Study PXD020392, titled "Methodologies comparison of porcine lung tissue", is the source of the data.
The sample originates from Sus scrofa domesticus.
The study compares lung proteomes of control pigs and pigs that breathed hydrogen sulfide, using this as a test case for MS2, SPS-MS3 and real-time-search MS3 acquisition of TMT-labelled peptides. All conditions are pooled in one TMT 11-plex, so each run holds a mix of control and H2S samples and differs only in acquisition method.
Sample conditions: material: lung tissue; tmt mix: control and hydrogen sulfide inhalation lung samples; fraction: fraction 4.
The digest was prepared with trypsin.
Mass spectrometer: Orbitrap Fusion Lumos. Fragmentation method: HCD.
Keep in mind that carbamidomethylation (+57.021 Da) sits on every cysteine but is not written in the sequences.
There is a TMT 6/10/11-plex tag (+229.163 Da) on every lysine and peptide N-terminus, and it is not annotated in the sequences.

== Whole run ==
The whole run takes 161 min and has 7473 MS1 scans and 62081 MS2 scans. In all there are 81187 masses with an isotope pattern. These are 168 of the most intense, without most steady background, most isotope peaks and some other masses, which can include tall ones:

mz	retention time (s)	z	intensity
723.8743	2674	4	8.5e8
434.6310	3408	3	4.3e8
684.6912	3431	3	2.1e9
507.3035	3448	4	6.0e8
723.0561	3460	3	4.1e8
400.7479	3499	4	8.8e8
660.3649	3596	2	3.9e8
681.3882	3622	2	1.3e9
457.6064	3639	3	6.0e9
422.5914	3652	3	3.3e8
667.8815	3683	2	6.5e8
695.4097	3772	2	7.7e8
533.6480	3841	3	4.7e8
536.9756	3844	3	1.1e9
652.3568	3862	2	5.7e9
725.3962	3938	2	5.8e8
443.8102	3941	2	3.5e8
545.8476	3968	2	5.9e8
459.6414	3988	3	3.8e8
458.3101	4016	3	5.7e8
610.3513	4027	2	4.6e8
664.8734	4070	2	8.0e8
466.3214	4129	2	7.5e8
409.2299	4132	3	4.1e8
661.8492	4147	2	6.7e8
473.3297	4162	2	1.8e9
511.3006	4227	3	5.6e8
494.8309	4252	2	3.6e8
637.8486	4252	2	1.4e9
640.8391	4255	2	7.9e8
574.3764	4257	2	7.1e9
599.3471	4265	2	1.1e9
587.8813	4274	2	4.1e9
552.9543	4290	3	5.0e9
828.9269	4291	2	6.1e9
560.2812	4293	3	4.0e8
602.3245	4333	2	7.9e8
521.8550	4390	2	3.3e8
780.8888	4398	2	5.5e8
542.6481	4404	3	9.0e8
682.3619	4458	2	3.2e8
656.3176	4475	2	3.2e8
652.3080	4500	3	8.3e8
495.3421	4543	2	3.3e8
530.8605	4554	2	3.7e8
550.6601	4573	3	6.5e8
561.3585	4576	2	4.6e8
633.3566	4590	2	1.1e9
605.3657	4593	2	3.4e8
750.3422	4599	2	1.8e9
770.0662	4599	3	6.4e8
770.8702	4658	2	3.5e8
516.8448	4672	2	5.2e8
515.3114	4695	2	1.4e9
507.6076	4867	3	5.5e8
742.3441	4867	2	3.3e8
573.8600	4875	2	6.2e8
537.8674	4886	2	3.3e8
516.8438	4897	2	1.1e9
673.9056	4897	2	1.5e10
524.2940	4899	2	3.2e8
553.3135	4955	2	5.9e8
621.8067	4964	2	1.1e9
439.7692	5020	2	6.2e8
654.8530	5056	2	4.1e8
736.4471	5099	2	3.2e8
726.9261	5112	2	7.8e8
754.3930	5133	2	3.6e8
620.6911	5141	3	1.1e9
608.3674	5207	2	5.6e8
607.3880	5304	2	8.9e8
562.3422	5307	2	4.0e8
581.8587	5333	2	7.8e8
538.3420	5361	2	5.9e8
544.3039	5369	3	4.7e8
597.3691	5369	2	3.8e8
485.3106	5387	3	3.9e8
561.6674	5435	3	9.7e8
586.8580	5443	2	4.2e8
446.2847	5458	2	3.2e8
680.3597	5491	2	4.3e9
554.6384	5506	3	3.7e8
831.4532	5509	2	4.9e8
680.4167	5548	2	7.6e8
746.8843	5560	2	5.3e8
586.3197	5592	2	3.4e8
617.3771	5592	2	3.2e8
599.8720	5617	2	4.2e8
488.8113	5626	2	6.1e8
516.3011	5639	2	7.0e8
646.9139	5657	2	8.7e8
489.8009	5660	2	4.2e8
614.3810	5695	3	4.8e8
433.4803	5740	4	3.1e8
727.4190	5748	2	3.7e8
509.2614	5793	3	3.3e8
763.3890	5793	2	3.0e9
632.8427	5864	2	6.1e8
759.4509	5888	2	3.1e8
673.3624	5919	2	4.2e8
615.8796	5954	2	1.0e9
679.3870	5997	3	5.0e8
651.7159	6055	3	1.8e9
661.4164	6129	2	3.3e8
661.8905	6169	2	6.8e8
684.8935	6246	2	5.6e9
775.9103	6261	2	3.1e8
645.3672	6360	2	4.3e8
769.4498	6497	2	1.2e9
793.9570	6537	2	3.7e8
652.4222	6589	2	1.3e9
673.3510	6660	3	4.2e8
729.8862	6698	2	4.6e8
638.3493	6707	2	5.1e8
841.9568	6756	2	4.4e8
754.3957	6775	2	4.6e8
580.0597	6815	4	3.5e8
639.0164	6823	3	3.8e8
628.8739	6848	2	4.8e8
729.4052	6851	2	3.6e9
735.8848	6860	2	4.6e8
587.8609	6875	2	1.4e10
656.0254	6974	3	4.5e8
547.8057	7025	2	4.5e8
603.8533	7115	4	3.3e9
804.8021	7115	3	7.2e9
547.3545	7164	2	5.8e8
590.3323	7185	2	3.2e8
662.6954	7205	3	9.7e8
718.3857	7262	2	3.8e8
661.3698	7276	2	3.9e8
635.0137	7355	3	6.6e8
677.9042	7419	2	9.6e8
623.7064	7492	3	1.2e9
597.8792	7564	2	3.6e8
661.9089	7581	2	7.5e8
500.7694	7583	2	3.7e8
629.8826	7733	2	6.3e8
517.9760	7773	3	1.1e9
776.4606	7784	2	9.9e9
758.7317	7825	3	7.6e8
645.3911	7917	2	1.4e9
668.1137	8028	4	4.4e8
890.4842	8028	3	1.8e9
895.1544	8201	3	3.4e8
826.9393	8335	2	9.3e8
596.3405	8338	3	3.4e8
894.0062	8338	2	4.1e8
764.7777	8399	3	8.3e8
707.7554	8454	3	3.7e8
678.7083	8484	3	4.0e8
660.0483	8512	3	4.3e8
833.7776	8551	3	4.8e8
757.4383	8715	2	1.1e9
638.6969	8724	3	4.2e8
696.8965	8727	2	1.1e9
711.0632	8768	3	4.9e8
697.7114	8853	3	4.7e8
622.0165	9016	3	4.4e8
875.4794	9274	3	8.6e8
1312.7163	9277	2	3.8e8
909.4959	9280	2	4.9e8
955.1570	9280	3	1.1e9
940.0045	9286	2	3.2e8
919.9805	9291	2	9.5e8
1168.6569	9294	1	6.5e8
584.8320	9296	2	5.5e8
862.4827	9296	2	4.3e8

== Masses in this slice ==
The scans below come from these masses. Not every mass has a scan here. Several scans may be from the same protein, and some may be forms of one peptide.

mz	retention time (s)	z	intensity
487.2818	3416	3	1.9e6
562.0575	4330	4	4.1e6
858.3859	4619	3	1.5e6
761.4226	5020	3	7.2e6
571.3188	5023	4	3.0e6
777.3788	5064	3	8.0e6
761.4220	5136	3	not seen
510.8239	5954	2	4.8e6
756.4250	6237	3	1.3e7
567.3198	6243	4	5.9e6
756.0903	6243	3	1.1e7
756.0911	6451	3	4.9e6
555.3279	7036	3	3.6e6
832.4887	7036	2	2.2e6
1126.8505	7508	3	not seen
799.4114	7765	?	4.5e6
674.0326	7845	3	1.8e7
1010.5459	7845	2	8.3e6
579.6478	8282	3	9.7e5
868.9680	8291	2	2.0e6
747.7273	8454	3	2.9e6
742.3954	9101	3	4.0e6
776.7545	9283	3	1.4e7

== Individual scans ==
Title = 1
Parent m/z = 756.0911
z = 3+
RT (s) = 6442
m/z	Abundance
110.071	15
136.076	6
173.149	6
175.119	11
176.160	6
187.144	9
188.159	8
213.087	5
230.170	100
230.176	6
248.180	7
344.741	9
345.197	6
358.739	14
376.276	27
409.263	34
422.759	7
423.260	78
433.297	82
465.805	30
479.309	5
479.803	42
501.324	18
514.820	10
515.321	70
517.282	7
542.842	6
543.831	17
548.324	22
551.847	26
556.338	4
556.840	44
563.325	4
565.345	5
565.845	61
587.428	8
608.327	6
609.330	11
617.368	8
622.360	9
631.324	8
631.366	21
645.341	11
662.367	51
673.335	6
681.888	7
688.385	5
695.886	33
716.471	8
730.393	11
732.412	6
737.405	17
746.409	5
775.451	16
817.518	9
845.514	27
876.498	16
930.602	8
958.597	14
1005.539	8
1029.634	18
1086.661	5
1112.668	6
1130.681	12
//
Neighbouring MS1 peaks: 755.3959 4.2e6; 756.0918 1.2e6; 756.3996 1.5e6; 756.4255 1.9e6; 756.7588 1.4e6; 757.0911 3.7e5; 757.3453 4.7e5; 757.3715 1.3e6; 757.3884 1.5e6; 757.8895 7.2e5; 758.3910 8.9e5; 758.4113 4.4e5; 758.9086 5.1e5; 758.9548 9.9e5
Best hit: KEEIATMETINN(+0.98)GK [near certain]
Source protein: 4-trimethylaminobutyraldehyde dehydrogenase (ALDH9A1, Q29228)
Interpreted peaks: 376.276 y1, 433.297 y2, 548.324 y3, 662.367 y4, 775.451 y5, 876.498 y6, 1005.539 y7, 587.428 b1, 716.471 b2, 358.739 b2^2, 845.514 b3, 423.260 b3^2, 958.597 b4, 479.803 b4^2, 1029.634 b5, 515.321 b5^2, 1130.681 b6, 565.845 b6^2, 631.366 b7^2, 695.886 b8^2, 746.409 b9^2, 645.341 y4-NH3, 1112.668 b6-H2O, 556.840 b6-H2O^2, 622.360 b7-H2O^2, 737.405 b9-H2O^2, 817.518 a3, 930.602 a4, 230.170 cleaved tag

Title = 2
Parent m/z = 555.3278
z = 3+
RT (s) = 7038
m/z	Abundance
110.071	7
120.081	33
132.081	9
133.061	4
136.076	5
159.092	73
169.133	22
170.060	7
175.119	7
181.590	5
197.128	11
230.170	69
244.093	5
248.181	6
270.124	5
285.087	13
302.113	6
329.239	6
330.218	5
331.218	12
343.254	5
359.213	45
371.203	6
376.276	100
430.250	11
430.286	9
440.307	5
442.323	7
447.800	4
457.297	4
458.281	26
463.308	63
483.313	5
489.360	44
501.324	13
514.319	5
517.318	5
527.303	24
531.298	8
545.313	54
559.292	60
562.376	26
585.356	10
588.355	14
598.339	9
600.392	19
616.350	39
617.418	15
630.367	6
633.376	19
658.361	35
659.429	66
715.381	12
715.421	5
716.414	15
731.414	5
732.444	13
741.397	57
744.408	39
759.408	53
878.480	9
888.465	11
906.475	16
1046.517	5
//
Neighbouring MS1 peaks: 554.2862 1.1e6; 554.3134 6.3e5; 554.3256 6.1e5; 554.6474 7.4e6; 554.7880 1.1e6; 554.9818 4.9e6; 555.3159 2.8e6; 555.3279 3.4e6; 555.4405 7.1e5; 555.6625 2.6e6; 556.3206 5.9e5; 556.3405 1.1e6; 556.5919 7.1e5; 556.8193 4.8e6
Best hit: EAEVTFVPVSK [near certain]
Source protein: Selenocysteine lyase (SCLY, A0A5G2RGN2)
Interpreted peaks: 376.276 y1, 463.308 y2, 562.376 y3, 659.429 y4, 330.218 y4^2, 359.213 b1, 430.250 b2, 559.292 b3, 658.361 b4, 759.408 b5, 906.475 b6, 741.397 b5-H2O, 888.465 b6-H2O, 331.218 a1, 531.298 a3, 630.367 a4, 731.414 a5, 878.480 a6, 169.133 int. VP-CO, 197.128 int. VP, 120.081 immonium F, 230.170 cleaved tag

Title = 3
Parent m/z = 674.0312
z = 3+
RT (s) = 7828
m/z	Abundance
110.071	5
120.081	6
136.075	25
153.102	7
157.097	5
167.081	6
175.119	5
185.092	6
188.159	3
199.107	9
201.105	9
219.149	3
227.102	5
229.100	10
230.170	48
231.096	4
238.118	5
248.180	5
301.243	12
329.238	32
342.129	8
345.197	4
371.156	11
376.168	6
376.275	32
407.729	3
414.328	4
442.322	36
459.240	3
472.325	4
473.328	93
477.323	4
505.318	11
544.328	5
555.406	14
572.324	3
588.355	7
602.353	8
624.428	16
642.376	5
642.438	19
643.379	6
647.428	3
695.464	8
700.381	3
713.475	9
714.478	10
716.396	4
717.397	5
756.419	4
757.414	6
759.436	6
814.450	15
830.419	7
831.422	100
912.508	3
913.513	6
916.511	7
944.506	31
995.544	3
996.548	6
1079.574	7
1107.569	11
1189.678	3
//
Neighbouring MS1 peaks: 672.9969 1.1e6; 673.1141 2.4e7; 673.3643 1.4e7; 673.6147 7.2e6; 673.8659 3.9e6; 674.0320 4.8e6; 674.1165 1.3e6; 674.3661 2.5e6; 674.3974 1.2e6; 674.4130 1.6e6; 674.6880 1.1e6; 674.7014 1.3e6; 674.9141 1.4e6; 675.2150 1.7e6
Best hit: VLCGGDLYVPEDPK [near certain]
Source protein: 4-trimethylaminobutyraldehyde dehydrogenase (ALDH9A1, Q29228)
Interpreted peaks: 376.275 y1, 473.328 y2, 588.355 y3, 717.397 y4, 814.450 y5, 407.729 y5^2, 913.513 y6, 329.238 b1, 442.322 b2, 602.353 b3, 716.396 b5, 831.422 b6, 944.506 b7, 1107.569 b8, 301.243 a1, 414.328 a2, 916.511 a7, 1079.574 a8, 199.107 int. PE-CO, 227.102 int. PE, 342.129 int. PED, 136.075 immonium Y, 230.170 cleaved tag

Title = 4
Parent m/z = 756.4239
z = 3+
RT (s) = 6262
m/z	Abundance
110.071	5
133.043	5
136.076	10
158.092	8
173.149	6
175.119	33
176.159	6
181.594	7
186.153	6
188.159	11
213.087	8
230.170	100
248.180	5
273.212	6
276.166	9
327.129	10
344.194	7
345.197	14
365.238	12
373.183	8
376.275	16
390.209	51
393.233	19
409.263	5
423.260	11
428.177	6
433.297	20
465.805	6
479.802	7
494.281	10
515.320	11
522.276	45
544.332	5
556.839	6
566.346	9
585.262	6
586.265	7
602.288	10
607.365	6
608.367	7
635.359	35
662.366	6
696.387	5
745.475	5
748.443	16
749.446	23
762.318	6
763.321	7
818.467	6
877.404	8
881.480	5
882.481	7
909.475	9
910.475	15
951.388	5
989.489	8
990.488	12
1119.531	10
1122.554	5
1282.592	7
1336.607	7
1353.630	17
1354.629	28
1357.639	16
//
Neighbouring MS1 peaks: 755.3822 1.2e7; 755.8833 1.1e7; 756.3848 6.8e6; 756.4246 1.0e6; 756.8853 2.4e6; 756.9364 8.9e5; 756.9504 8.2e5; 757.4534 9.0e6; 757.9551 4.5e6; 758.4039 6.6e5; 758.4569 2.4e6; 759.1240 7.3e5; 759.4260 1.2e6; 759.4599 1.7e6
Best hit: KEEIATMETINN(+0.98)GK at M+1 [toss-up]
Source protein: 4-trimethylaminobutyraldehyde dehydrogenase (ALDH9A1, Q29228), if the peptide is right
Interpreted peaks: 376.275 y1, 433.297 y2, 662.366 y4, 423.260 b3^2, 479.802 b4^2, 515.320 b5^2, 556.839 b6-H2O^2, 230.170 cleaved tag

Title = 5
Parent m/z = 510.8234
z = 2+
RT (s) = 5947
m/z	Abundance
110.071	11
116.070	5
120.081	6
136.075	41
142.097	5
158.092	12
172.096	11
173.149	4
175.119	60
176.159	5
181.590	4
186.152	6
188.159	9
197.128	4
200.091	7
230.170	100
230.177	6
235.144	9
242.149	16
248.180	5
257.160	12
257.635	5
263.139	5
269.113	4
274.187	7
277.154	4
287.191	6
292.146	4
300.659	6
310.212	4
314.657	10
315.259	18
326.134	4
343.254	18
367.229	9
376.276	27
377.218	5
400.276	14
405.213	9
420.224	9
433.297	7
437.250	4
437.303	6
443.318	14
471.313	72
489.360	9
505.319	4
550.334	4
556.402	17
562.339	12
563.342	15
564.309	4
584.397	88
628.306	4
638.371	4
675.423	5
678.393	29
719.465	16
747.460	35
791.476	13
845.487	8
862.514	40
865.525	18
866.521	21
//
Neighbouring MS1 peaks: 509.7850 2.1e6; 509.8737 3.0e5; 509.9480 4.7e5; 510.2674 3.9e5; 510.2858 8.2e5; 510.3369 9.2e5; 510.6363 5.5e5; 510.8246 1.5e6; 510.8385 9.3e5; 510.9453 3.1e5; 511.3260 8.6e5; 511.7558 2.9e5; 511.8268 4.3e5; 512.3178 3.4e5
Best hit: IGALYVR [near certain]
Source protein: Selenocysteine lyase (SCLY, A0A5G2RGN2)
Interpreted peaks: 175.119 y1, 274.187 y2, 437.250 y3, 550.334 y4, 678.393 y6, 343.254 b1, 400.276 b2, 471.313 b3, 584.397 b4, 747.460 b5, 158.092 y1-NH3, 257.160 y2-NH3, 420.224 y3-NH3, 315.259 a1, 443.318 a3, 556.402 a4, 719.465 a5, 235.144 int. YV-CO, 242.149 int. GAL, 263.139 int. YV, 277.154 int. LY, 405.213 int. GALY, 136.075 immonium Y, 230.170 cleaved tag

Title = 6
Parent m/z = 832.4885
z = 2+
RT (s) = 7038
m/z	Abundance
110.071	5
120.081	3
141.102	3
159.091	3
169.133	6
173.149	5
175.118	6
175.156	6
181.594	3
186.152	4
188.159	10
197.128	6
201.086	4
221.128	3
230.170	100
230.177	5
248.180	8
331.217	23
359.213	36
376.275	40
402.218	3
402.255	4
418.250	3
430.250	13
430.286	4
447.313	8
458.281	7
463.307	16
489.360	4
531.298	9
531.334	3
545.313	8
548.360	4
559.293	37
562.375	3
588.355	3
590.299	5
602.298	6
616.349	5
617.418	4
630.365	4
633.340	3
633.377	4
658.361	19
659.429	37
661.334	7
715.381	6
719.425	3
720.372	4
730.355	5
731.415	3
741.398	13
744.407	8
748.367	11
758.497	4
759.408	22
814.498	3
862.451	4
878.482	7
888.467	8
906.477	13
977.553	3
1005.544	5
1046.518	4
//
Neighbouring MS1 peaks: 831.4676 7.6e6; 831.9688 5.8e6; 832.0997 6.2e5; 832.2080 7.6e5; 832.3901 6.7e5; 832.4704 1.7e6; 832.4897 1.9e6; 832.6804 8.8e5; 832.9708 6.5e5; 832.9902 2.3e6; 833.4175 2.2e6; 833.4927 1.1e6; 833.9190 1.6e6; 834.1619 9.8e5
Same neutral mass as scan 2, at another charge and at about the same time. Recurring here: scan 2's b3, b4, b5, b6, y1, y2, y3 and y4.
Best hit: EAEVTFVPVSK [near certain]
Source protein: Selenocysteine lyase (SCLY, A0A5G2RGN2)
Interpreted peaks: 376.275 y1, 463.307 y2, 562.375 y3, 659.429 y4, 758.497 y5, 359.213 b1, 430.250 b2, 559.293 b3, 658.361 b4, 759.408 b5, 906.477 b6, 1005.544 b7, 741.398 b5-H2O, 888.467 b6-H2O, 331.217 a1, 402.255 a2, 531.298 a3, 630.365 a4, 731.415 a5, 878.482 a6, 977.553 a7, 169.133 int. VP-CO, 197.128 int. VP, 201.086 int. AE, 120.081 immonium F, 230.170 cleaved tag
Likely interfering peptide: EVSAQWDQLK (2+, m/z 831.47): 458.281 b2, 489.360 y2, 545.313 b3, 616.349 b4, 617.418 y3, 744.407 b5

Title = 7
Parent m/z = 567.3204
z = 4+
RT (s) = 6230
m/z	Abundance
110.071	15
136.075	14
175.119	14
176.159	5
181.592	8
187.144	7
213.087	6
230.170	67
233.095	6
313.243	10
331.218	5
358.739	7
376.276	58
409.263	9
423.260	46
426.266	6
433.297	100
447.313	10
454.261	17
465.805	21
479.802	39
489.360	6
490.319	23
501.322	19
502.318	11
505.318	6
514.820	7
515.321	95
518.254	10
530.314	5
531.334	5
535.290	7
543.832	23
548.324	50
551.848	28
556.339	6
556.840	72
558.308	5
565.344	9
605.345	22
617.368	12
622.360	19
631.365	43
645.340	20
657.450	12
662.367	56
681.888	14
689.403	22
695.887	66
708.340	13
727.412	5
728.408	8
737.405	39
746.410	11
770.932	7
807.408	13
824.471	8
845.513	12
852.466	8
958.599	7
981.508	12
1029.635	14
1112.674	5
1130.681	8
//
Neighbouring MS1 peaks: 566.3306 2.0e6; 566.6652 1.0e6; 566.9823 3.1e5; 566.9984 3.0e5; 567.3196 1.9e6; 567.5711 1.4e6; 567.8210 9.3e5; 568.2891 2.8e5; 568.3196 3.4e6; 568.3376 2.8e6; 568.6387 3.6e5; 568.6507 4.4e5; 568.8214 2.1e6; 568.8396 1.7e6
Same neutral mass as scan 1, in a different charge state, but 4 min earlier. Recurring here: scan 1's b6, b7^2, b8^2, b9^2, y1, y2, y3 and y4.
Best hit: KEEIATMETINN(+0.98)GK [very likely]
Source protein: 4-trimethylaminobutyraldehyde dehydrogenase (ALDH9A1, Q29228)
Interpreted peaks: 376.276 y1, 433.297 y2, 548.324 y3, 662.367 y4, 358.739 b2^2, 845.513 b3, 423.260 b3^2, 958.599 b4, 479.802 b4^2, 1029.635 b5, 515.321 b5^2, 1130.681 b6, 631.365 b7^2, 695.887 b8^2, 746.410 b9^2, 530.314 y3-H2O, 645.340 y4-NH3, 1112.674 b6-H2O, 556.840 b6-H2O^2, 622.360 b7-H2O^2, 737.405 b9-H2O^2, 233.095 int. TM, 230.170 cleaved tag

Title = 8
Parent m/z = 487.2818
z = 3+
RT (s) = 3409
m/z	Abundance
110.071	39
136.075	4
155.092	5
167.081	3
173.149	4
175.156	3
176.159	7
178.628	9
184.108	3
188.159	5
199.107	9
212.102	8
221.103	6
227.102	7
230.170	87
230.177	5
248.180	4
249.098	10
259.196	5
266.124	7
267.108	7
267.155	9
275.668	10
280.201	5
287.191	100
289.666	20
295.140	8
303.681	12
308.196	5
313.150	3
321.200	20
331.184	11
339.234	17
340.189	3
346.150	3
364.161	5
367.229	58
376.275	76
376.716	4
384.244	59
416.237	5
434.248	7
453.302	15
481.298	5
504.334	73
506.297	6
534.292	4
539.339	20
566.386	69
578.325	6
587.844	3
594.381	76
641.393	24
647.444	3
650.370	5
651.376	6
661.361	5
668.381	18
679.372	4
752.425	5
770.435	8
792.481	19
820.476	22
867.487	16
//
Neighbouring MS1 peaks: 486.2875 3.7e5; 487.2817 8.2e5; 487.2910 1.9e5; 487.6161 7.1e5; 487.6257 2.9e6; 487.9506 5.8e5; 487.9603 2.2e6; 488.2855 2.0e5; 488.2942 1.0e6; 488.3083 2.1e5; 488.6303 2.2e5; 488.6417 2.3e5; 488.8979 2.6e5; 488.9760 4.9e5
Best hit: HPNTIEYK [near certain]
Source protein: Serine/threonine-protein kinase TAO3 (TAOK3, A0A8D0IHQ8)
Interpreted peaks: 376.275 y1, 539.339 y2, 668.381 y3, 367.229 b1, 578.325 b3, 289.666 b3^2, 679.372 b4, 340.189 b4^2, 650.370 y3-H2O, 661.361 b4-H2O, 331.184 b4-H2O^2, 339.234 a1, 651.376 a4, 295.140 int. PNT-H2O, 313.150 int. PNT, 110.071 immonium H, 136.075 immonium Y, 230.170 cleaved tag
Likely interfering peptide: GPPLPEHQK (3+, m/z 487.63): 384.244 b2, 481.298 b3, 504.334 y2, 594.381 b4, 641.393 y3, 770.435 y4, 820.476 b6, 867.487 y5

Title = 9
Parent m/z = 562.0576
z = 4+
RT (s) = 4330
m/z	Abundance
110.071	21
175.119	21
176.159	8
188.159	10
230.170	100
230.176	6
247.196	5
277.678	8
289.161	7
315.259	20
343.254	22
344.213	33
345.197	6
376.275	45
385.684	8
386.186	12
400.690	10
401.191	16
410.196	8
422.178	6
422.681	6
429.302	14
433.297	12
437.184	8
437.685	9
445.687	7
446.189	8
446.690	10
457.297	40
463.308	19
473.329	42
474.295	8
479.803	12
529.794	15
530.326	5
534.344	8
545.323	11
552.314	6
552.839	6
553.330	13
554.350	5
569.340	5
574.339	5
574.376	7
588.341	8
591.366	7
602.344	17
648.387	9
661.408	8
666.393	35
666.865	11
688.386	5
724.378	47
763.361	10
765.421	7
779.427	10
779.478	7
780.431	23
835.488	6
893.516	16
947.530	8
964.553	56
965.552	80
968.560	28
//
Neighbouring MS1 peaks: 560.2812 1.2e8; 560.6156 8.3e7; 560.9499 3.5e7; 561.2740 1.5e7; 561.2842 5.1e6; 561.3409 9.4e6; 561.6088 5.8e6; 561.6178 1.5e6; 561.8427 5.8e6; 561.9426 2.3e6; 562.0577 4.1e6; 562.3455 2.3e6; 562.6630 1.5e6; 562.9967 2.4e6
Best hit: IKEEMNEDHSTPK [near certain]
Source protein: Serine/threonine-protein kinase TAO3 (TAOK3, A0A8D0IHQ8)
Interpreted peaks: 376.275 y1, 473.329 y2, 574.376 y3, 661.408 y4, 343.254 b1, 479.803 b4^2, 545.323 b5^2, 602.344 b6^2, 666.865 b7^2, 724.378 b8^2, 315.259 a1, 110.071 immonium H, 230.170 cleaved tag

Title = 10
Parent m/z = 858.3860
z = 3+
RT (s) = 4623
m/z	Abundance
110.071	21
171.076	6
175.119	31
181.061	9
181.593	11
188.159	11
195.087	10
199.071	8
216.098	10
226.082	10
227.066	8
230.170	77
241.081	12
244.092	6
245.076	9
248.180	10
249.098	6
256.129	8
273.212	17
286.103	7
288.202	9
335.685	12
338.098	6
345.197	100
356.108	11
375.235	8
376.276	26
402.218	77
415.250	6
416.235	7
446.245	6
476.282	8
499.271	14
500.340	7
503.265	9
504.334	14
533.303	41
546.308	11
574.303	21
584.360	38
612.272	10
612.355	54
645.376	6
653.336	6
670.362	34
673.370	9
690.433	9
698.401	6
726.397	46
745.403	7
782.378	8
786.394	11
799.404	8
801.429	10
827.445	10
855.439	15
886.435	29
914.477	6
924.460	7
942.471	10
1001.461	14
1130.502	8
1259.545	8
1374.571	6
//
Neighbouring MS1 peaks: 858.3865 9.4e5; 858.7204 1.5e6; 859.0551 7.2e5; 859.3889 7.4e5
Best hit: N(+0.98)GPLNESQEDEEDSEHGTSLR [near certain]
Source protein: Serine/threonine-protein kinase TAO3 (TAOK3, A0A8D0IHQ8)
Interpreted peaks: 175.119 y1, 288.202 y2, 375.235 y3, 476.282 y4, 533.303 y5, 670.362 y6, 335.685 y6^2, 799.404 y7, 886.435 y8, 1001.461 y9, 1130.502 y10, 1259.545 y11, 1374.571 y12, 345.197 b1, 402.218 b2, 499.271 b3, 612.355 b4, 726.397 b5, 855.439 b6, 942.471 b7, 653.336 y6-NH3, 782.378 y7-NH3, 924.460 b7-H2O, 584.360 a4, 698.401 a5, 827.445 a6, 914.477 a7, 195.087 int. HG, 216.098 int. SQ, 226.082 int. NE-H2O, 227.066 int. ED-H2O, 244.092 int. NE, 245.076 int. ED, 110.071 immonium H, 230.170 cleaved tag

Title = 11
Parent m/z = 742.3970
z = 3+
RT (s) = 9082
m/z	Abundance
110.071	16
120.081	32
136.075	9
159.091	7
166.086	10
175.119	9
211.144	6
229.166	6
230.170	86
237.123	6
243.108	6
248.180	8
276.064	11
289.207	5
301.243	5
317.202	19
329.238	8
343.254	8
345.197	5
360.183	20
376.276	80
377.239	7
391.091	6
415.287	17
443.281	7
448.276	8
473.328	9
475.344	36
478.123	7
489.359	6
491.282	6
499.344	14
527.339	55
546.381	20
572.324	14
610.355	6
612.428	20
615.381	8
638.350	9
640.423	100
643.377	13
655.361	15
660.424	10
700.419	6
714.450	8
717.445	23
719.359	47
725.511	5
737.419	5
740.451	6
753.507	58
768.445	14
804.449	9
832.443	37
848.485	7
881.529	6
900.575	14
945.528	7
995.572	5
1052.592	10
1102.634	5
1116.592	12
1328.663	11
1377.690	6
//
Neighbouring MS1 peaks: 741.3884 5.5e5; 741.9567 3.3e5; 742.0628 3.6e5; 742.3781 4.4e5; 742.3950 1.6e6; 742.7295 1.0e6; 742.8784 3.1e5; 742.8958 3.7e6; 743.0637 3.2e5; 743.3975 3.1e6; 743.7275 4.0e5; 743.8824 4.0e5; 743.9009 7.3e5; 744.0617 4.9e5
Best hit: SPLIIFSDCDMGNAVK [near certain]
Source protein: 4-trimethylaminobutyraldehyde dehydrogenase (ALDH9A1, Q29228)
Interpreted peaks: 376.276 y1, 475.344 y2, 546.381 y3, 660.424 y4, 717.445 y5, 848.485 y6, 317.202 b1, 527.339 b3, 640.423 b4, 753.507 b5, 900.575 b6, 1102.634 b8, 1377.690 b10, 700.419 y5-NH3, 289.207 a1, 499.344 a3, 612.428 a4, 725.511 a5, 211.144 int. PL, 243.108 int. GNA, 276.064 int. DC, 391.091 int. DCD, 478.123 int. SDCD, 120.081 immonium F, 230.170 cleaved tag

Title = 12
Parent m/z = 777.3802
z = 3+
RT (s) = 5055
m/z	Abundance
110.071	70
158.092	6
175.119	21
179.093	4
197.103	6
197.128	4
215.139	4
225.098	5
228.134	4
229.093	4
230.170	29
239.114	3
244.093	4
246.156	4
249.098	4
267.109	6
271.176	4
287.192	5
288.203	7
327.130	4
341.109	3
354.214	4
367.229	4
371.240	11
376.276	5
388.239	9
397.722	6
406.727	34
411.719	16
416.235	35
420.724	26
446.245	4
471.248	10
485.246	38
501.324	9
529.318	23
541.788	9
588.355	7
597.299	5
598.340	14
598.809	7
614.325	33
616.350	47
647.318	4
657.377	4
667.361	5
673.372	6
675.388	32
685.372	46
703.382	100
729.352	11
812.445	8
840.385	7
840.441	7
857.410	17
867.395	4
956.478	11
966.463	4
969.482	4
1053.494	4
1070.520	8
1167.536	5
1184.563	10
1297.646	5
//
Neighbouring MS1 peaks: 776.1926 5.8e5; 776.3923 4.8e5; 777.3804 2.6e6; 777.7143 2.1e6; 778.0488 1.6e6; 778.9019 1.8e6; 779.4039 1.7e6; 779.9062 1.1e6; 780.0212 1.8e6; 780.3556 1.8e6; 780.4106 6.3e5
Best hit: GEISSHELNNVQDNEM(+15.99)LR [near certain]
Source protein: Sodium/hydrogen exchanger (SLC9A6, A0A0B8S007)
Interpreted peaks: 175.119 y1, 288.203 y2, 287.192 b1, 416.235 b2, 529.318 b3, 616.350 b4, 703.382 b5, 840.441 b6, 420.724 b6^2, 969.482 b7, 485.246 b7^2, 541.788 b8^2, 598.809 b9^2, 158.092 y1-NH3, 271.176 y2-NH3, 371.240 y3-CH4SO, 614.325 y5-CH4SO, 729.352 y6-CH4SO, 857.410 y7-CH4SO, 956.478 y8-CH4SO, 1070.520 y9-CH4SO, 1184.563 y10-CH4SO, 1297.646 y11-CH4SO, 598.340 b4-H2O, 685.372 b5-H2O, 411.719 b6-H2O^2, 647.318 b10-NH3^2, 388.239 a2, 501.324 a3, 588.355 a4, 675.388 a5, 812.445 a6, 197.103 int. SH-CO, 225.098 int. SH, 228.134 int. LN, 229.093 int. NN, 239.114 int. HE-CO, 244.093 int. QD, 249.098 int. HE-H2O, 267.109 int. HE, 110.071 immonium H, 230.170 cleaved tag

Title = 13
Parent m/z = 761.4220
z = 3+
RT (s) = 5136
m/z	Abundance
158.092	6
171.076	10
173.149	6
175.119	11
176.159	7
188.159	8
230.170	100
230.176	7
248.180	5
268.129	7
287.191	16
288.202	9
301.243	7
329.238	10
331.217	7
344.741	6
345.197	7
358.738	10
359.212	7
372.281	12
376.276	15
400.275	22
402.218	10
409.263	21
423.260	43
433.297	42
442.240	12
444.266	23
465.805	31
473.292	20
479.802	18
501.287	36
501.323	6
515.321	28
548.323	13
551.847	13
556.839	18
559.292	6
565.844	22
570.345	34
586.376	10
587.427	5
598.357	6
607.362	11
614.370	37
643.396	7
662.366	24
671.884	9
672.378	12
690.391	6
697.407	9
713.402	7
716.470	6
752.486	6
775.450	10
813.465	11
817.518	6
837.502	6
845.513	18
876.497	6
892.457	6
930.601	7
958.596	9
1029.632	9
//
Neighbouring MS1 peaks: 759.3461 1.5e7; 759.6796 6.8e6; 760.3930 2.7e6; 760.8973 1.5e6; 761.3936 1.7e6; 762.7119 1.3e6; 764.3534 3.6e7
Relative to scan 7, the neutral mass is about 15.99 Da heavier. Recurring here: scan 7's b4, b4^2, b5, b5^2, y1, y2, y3 and y4.
Best hit: KEEIATM(+15.99)ETINN(+0.98)GK [near certain]
Source protein: 4-trimethylaminobutyraldehyde dehydrogenase (ALDH9A1, Q29228)
Interpreted peaks: 376.276 y1, 433.297 y2, 548.323 y3, 662.366 y4, 775.450 y5, 876.497 y6, 587.427 b1, 716.470 b2, 358.738 b2^2, 845.513 b3, 423.260 b3^2, 958.596 b4, 479.802 b4^2, 1029.632 b5, 515.321 b5^2, 565.844 b6^2, 556.839 b6-H2O^2, 817.518 a3, 930.601 a4, 230.170 cleaved tag

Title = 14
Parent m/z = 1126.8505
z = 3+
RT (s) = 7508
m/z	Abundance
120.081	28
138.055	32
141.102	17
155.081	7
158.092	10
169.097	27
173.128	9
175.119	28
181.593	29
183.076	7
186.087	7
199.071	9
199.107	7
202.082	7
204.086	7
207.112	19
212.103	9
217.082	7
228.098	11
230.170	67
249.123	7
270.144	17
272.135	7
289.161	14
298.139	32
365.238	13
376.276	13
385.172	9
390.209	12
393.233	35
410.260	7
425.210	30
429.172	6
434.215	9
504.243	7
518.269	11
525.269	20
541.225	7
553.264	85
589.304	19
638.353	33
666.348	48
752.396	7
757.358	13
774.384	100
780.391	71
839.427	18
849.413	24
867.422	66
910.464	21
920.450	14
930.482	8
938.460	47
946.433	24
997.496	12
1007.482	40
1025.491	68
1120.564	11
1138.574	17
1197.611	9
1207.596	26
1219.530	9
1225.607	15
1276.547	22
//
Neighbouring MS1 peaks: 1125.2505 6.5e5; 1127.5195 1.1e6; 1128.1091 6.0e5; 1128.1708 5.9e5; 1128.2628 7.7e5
Best hit: YCINSASLSFTPAESSSAGGSEGDGQAQTNR [near certain]
Source protein: Methionine sulfoxide reductase B3 (MSRB3, A0A4X1W5B1)
Interpreted peaks: 175.119 y1, 289.161 y2, 390.209 y3, 518.269 y4, 589.304 y5, 774.384 y7, 946.433 y9, 1219.530 y12, 1276.547 y13, 393.233 b1, 553.264 b2, 666.348 b3, 780.391 b4, 867.422 b5, 938.460 b6, 1025.491 b7, 1138.574 b8, 1225.607 b9, 158.092 y1-NH3, 272.135 y2-NH3, 757.358 y7-NH3, 849.413 b5-H2O, 920.450 b6-H2O, 1007.482 b7-H2O, 1120.564 b8-H2O, 1207.596 b9-H2O, 365.238 a1, 525.269 a2, 638.353 a3, 752.396 a4, 839.427 a5, 910.464 a6, 997.496 a7, 1197.611 a9, 141.102 int. PA-CO, 169.097 int. PA, 186.087 int. GQ, 199.071 int. ES-H2O, 199.107 int. TP, 202.082 int. NS, 217.082 int. ES, 249.123 int. FT, 270.144 int. TPA, 298.139 int. PAE, 385.172 int. PAES, 120.081 immonium F, 230.170 cleaved tag

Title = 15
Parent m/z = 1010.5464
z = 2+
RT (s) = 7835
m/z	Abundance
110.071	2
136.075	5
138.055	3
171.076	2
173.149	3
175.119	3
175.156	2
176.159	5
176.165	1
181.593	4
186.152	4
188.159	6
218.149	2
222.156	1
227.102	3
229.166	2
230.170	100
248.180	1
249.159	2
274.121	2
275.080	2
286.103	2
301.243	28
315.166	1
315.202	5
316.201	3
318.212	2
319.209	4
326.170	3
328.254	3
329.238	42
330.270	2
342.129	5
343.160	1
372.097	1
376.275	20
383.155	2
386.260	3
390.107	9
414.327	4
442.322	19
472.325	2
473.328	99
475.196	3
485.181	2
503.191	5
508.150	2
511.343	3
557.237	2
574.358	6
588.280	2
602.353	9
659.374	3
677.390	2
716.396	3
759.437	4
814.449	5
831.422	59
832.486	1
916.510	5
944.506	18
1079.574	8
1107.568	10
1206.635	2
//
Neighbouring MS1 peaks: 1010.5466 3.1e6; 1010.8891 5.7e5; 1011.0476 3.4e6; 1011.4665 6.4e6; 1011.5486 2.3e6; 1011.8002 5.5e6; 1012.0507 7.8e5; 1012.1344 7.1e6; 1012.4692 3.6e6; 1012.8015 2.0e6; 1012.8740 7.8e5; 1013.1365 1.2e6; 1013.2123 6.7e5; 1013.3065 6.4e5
Same neutral mass as scan 3, at another charge and at about the same time. Shared peaks include scan 3's b3, b5, b6, b7, b8, y1, y2 and y5.
Best hit: VLCGGDLYVPEDPK [near certain]
Source protein: 4-trimethylaminobutyraldehyde dehydrogenase (ALDH9A1, Q29228)
Interpreted peaks: 376.275 y1, 473.328 y2, 814.449 y5, 329.238 b1, 442.322 b2, 602.353 b3, 659.374 b4, 716.396 b5, 831.422 b6, 944.506 b7, 1107.568 b8, 1206.635 b9, 301.243 a1, 414.327 a2, 574.358 a3, 916.510 a7, 1079.574 a8, 227.102 int. PE, 274.121 int. LC, 275.080 int. CGG, 326.170 int. VPE, 342.129 int. PED, 343.160 int. GGDL, 390.107 int. CGGD, 136.075 immonium Y, 230.170 cleaved tag

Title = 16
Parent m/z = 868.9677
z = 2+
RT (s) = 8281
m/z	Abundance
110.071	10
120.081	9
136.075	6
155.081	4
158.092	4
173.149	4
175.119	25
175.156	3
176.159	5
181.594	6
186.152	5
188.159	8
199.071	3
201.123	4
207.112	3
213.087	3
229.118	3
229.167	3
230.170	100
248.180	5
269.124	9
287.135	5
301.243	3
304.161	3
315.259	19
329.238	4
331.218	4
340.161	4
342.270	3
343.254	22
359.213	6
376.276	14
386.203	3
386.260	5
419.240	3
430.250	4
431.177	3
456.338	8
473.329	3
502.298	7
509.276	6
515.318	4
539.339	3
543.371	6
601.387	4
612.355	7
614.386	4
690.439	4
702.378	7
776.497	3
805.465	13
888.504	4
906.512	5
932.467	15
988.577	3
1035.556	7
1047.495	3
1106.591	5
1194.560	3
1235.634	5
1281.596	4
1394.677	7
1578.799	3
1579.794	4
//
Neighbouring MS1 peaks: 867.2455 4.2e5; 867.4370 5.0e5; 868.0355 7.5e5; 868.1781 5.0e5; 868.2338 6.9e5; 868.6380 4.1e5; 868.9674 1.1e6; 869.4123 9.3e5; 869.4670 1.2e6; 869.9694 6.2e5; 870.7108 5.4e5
Best hit: ILSFDTEAEVVER [near certain]
Source protein: 4-trimethylaminobutyraldehyde dehydrogenase (ALDH9A1, Q29228)
Interpreted peaks: 175.119 y1, 304.161 y2, 502.298 y4, 702.378 y6, 932.467 y8, 1047.495 y9, 1194.560 y10, 1281.596 y11, 1394.677 y12, 343.254 b1, 456.338 b2, 543.371 b3, 690.439 b4, 805.465 b5, 906.512 b6, 1035.556 b7, 1106.591 b8, 1235.634 b9, 158.092 y1-NH3, 287.135 y2-NH3, 386.203 y3-NH3, 888.504 b6-H2O, 315.259 a1, 201.123 int. LS, 229.118 int. EV, 431.177 int. TEAE, 120.081 immonium F, 230.170 cleaved tag

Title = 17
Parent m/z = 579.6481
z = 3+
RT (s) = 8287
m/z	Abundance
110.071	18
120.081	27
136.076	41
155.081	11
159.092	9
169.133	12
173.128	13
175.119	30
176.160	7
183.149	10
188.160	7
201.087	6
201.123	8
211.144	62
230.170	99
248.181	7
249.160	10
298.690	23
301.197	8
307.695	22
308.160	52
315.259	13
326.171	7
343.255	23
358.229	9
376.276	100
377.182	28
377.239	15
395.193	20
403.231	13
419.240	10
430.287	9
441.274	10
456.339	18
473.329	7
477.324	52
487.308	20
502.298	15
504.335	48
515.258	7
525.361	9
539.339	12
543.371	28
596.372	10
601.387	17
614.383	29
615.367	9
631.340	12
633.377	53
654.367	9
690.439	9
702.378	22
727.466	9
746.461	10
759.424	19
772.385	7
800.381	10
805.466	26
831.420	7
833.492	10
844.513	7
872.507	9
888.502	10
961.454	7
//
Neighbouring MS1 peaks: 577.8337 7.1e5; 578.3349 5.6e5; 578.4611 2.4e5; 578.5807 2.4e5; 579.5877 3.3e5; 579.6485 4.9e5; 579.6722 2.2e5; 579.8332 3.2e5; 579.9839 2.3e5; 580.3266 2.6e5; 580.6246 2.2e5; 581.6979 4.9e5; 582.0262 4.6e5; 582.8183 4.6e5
Same neutral mass as scan 16, in a different charge state and at about the same time. The peaks in common include scan 16's b1, b2, b3, b4, b5, y1, y4 and y6.
Best hit: ILSFDTEAEVVER [near certain]
Source protein: 4-trimethylaminobutyraldehyde dehydrogenase (ALDH9A1, Q29228)
Interpreted peaks: 175.119 y1, 403.231 y3, 502.298 y4, 631.340 y5, 702.378 y6, 831.420 y7, 343.255 b1, 456.339 b2, 543.371 b3, 690.439 b4, 805.466 b5, 525.361 b3-H2O, 888.502 b6-H2O, 315.259 a1, 120.081 immonium F, 230.170 cleaved tag

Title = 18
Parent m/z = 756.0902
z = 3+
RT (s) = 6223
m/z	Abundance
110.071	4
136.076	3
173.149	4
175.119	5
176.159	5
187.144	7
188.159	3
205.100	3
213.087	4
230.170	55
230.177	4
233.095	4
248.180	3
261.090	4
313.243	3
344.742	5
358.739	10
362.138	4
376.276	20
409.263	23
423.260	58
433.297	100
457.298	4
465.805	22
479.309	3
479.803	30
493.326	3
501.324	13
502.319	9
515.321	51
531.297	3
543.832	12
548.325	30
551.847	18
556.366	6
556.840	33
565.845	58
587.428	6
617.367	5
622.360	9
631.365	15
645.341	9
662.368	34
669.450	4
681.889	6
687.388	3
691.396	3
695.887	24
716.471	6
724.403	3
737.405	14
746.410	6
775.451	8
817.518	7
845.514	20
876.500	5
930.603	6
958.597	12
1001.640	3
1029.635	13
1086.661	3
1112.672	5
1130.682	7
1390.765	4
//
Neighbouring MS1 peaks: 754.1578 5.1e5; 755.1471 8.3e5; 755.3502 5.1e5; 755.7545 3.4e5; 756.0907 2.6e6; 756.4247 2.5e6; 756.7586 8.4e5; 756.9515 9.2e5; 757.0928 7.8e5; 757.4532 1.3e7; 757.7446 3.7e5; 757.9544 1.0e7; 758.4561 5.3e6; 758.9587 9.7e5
The same precursor as scan 1, but 4 min earlier. The peaks in common include that scan's b8^2, b9^2, y1, y2, y3, y4, y5 and y6.
Best hit: KEEIATMETINN(+0.98)GK [near certain]
Source protein: 4-trimethylaminobutyraldehyde dehydrogenase (ALDH9A1, Q29228)
Interpreted peaks: 376.276 y1, 433.297 y2, 548.325 y3, 662.368 y4, 775.451 y5, 876.500 y6, 587.428 b1, 716.471 b2, 358.739 b2^2, 845.514 b3, 423.260 b3^2, 958.597 b4, 479.803 b4^2, 1029.635 b5, 515.321 b5^2, 1130.682 b6, 565.845 b6^2, 631.365 b7^2, 1390.765 b8, 695.887 b8^2, 746.410 b9^2, 531.297 y3-NH3, 645.341 y4-NH3, 1112.672 b6-H2O, 556.840 b6-H2O^2, 622.360 b7-H2O^2, 737.405 b9-H2O^2, 817.518 a3, 930.603 a4, 1001.640 a5, 205.100 int. TM-CO, 233.095 int. TM, 261.090 int. ME, 362.138 int. TME, 230.170 cleaved tag

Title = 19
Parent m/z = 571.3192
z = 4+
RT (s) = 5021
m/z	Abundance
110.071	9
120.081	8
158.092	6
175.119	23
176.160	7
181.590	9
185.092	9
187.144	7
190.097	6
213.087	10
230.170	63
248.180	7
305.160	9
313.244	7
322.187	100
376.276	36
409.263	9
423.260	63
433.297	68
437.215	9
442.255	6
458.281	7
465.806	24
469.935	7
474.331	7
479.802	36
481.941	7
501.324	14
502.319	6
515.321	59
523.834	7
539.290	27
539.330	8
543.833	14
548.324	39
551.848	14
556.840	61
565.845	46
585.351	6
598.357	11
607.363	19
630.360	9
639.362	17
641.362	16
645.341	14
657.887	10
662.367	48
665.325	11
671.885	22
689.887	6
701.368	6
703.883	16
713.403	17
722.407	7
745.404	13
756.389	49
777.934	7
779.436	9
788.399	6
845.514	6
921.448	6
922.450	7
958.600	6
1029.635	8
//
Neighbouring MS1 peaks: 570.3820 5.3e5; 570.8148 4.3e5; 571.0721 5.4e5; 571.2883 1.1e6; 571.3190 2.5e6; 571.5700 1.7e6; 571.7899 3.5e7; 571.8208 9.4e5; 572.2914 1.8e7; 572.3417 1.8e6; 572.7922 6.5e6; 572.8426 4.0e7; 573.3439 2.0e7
The same neutral mass as scan 13, at another charge, but 2 min earlier. Recurring here: that scan's b4^2, b5, b5^2, b6^2, y1, y2, y3 and y4.
Best hit: KEEIATM(+15.99)ETINN(+0.98)GK [very likely]
Source protein: 4-trimethylaminobutyraldehyde dehydrogenase (ALDH9A1, Q29228)
Interpreted peaks: 376.276 y1, 433.297 y2, 548.324 y3, 662.367 y4, 845.514 b3, 423.260 b3^2, 958.600 b4, 479.802 b4^2, 1029.635 b5, 515.321 b5^2, 565.845 b6^2, 639.362 b7^2, 703.883 b8^2, 645.341 y4-NH3, 556.840 b6-H2O^2, 630.360 b7-H2O^2, 745.404 b9-H2O^2, 230.170 cleaved tag

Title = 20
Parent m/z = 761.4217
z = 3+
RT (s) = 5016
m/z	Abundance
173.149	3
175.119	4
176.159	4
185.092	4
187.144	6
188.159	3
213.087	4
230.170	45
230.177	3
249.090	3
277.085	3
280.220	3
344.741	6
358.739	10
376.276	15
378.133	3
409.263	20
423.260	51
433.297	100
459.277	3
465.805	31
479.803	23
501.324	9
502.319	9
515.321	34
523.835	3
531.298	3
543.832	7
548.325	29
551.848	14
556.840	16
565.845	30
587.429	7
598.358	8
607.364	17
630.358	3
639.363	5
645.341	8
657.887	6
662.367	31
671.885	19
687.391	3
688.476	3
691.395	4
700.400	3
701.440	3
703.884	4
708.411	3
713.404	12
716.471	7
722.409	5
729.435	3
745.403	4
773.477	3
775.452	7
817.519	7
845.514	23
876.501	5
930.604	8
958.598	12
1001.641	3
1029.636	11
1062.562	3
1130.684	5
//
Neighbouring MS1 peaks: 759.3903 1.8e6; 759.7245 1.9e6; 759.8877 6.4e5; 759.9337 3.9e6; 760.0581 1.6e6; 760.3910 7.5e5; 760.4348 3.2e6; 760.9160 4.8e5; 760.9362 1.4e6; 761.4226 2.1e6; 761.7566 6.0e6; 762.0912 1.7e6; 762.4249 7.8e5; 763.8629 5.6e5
The same precursor as scan 13, but 2 min earlier. The peaks in common include scan 13's b5^2, b6^2, y1, y2, y3, y4, y5 and y6.
Best hit: KEEIATM(+15.99)ETINN(+0.98)GK [near certain]
Source protein: 4-trimethylaminobutyraldehyde dehydrogenase (ALDH9A1, Q29228)
Interpreted peaks: 376.276 y1, 433.297 y2, 548.325 y3, 662.367 y4, 775.452 y5, 876.501 y6, 587.429 b1, 716.471 b2, 358.739 b2^2, 845.514 b3, 423.260 b3^2, 958.598 b4, 479.803 b4^2, 1029.636 b5, 515.321 b5^2, 1130.684 b6, 565.845 b6^2, 639.363 b7^2, 703.884 b8^2, 531.298 y3-NH3, 645.341 y4-NH3, 556.840 b6-H2O^2, 630.358 b7-H2O^2, 745.403 b9-H2O^2, 688.476 a2, 817.519 a3, 930.604 a4, 1001.641 a5, 249.090 int. TM(+15.99), 277.085 int. M(+15.99)E, 378.133 int. TM(+15.99)E, 230.170 cleaved tag

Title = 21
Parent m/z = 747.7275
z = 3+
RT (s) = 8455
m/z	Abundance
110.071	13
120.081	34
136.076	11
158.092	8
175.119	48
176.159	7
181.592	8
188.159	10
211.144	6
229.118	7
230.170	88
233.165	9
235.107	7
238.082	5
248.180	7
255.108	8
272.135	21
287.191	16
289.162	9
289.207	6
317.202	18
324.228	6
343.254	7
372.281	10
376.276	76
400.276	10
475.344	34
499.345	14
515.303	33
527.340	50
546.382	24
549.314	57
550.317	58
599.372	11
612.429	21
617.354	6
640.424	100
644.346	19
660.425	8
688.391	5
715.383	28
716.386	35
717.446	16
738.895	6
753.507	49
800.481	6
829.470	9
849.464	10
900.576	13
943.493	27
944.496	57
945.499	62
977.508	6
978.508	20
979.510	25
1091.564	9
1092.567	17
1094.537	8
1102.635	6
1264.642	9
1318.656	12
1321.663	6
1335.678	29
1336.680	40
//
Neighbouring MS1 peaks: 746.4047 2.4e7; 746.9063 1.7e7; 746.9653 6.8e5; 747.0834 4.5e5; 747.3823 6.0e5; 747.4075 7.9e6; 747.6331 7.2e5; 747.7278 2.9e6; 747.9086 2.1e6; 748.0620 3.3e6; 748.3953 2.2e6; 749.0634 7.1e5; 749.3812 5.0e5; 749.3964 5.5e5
Relative to scan 11, this peptide measures about 15.99 Da heavier. Recurring here: that scan's b5, b6, b8, y1, y2, y3, y4 and y5.
Best hit: SPLIIFSDCDM(+15.99)GNAVK [near certain]
Source protein: 4-trimethylaminobutyraldehyde dehydrogenase (ALDH9A1, Q29228)
Interpreted peaks: 376.276 y1, 475.344 y2, 546.382 y3, 660.425 y4, 717.446 y5, 979.510 y7, 317.202 b1, 527.340 b3, 640.424 b4, 753.507 b5, 900.576 b6, 1102.635 b8, 800.481 y6-CH4SO, 289.207 a1, 499.345 a3, 612.429 a4, 324.228 int. PLI, 120.081 immonium F, 230.170 cleaved tag
Likely interfering peptide: GLDEAIDFINR (2+, m/z 746.40): 175.119 y1, 289.162 y2, 400.276 b2, 515.303 b3, 549.314 y4, 644.346 b4, 715.383 b5, 943.493 b7, 977.508 y8

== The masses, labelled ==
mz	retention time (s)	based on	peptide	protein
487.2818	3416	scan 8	HPNTIEYK	TAOK3
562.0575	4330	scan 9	IKEEMNEDHSTPK	TAOK3
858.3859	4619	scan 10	N(+0.98)GPLNESQEDEEDSEHGTSLR	TAOK3
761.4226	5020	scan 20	KEEIATM(+15.99)ETINN(+0.98)GK	ALDH9A1
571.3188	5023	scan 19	KEEIATM(+15.99)ETINN(+0.98)GK	ALDH9A1
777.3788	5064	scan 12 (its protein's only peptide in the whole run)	GEISSHELNNVQDNEM(+15.99)LR	SLC9A6 (rests on one peptide)
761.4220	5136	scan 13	KEEIATM(+15.99)ETINN(+0.98)GK	ALDH9A1
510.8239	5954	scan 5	IGALYVR	SCLY
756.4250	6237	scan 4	KEEIATMETINN(+0.98)GK at M+1 (only a guess)	ALDH9A1, if the peptide is right
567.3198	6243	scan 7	KEEIATMETINN(+0.98)GK	ALDH9A1
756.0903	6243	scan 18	KEEIATMETINN(+0.98)GK	ALDH9A1
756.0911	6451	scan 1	KEEIATMETINN(+0.98)GK	ALDH9A1
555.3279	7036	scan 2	EAEVTFVPVSK	SCLY
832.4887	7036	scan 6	EAEVTFVPVSK	SCLY
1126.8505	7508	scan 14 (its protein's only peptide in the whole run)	YCINSASLSFTPAESSSAGGSEGDGQAQTNR	MSRB3 (rests on one peptide)
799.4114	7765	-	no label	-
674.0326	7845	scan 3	VLCGGDLYVPEDPK	ALDH9A1
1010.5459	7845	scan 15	VLCGGDLYVPEDPK	ALDH9A1
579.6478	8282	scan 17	ILSFDTEAEVVER	ALDH9A1
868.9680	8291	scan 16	ILSFDTEAEVVER	ALDH9A1
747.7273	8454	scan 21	SPLIIFSDCDM(+15.99)GNAVK	ALDH9A1
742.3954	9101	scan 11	SPLIIFSDCDMGNAVK	ALDH9A1
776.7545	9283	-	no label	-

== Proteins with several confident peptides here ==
- Scans 1, 3, 7, 11, 13, 15, 16, 17, 18, 19, 20 and 21: 4 peptides of 4-trimethylaminobutyraldehyde dehydrogenase (ALDH9A1, Q29228). These scans cover residues 88-101, 259-274, 353-366 and 399-411 of its 494 residues. Scan 4 may belong here too.
- Scans 2, 5 and 6: 2 peptides of Selenocysteine lyase (SCLY, A0A5G2RGN2). These scans cover residues 167-177 and 272-278 of its 456 residues.
- Scans 8, 9 and 10: 3 peptides of Serine/threonine-protein kinase TAO3 (TAOK3, A0A8D0IHQ8). These scans cover residues 81-88, 318-338 and 582-594 of its 917 residues.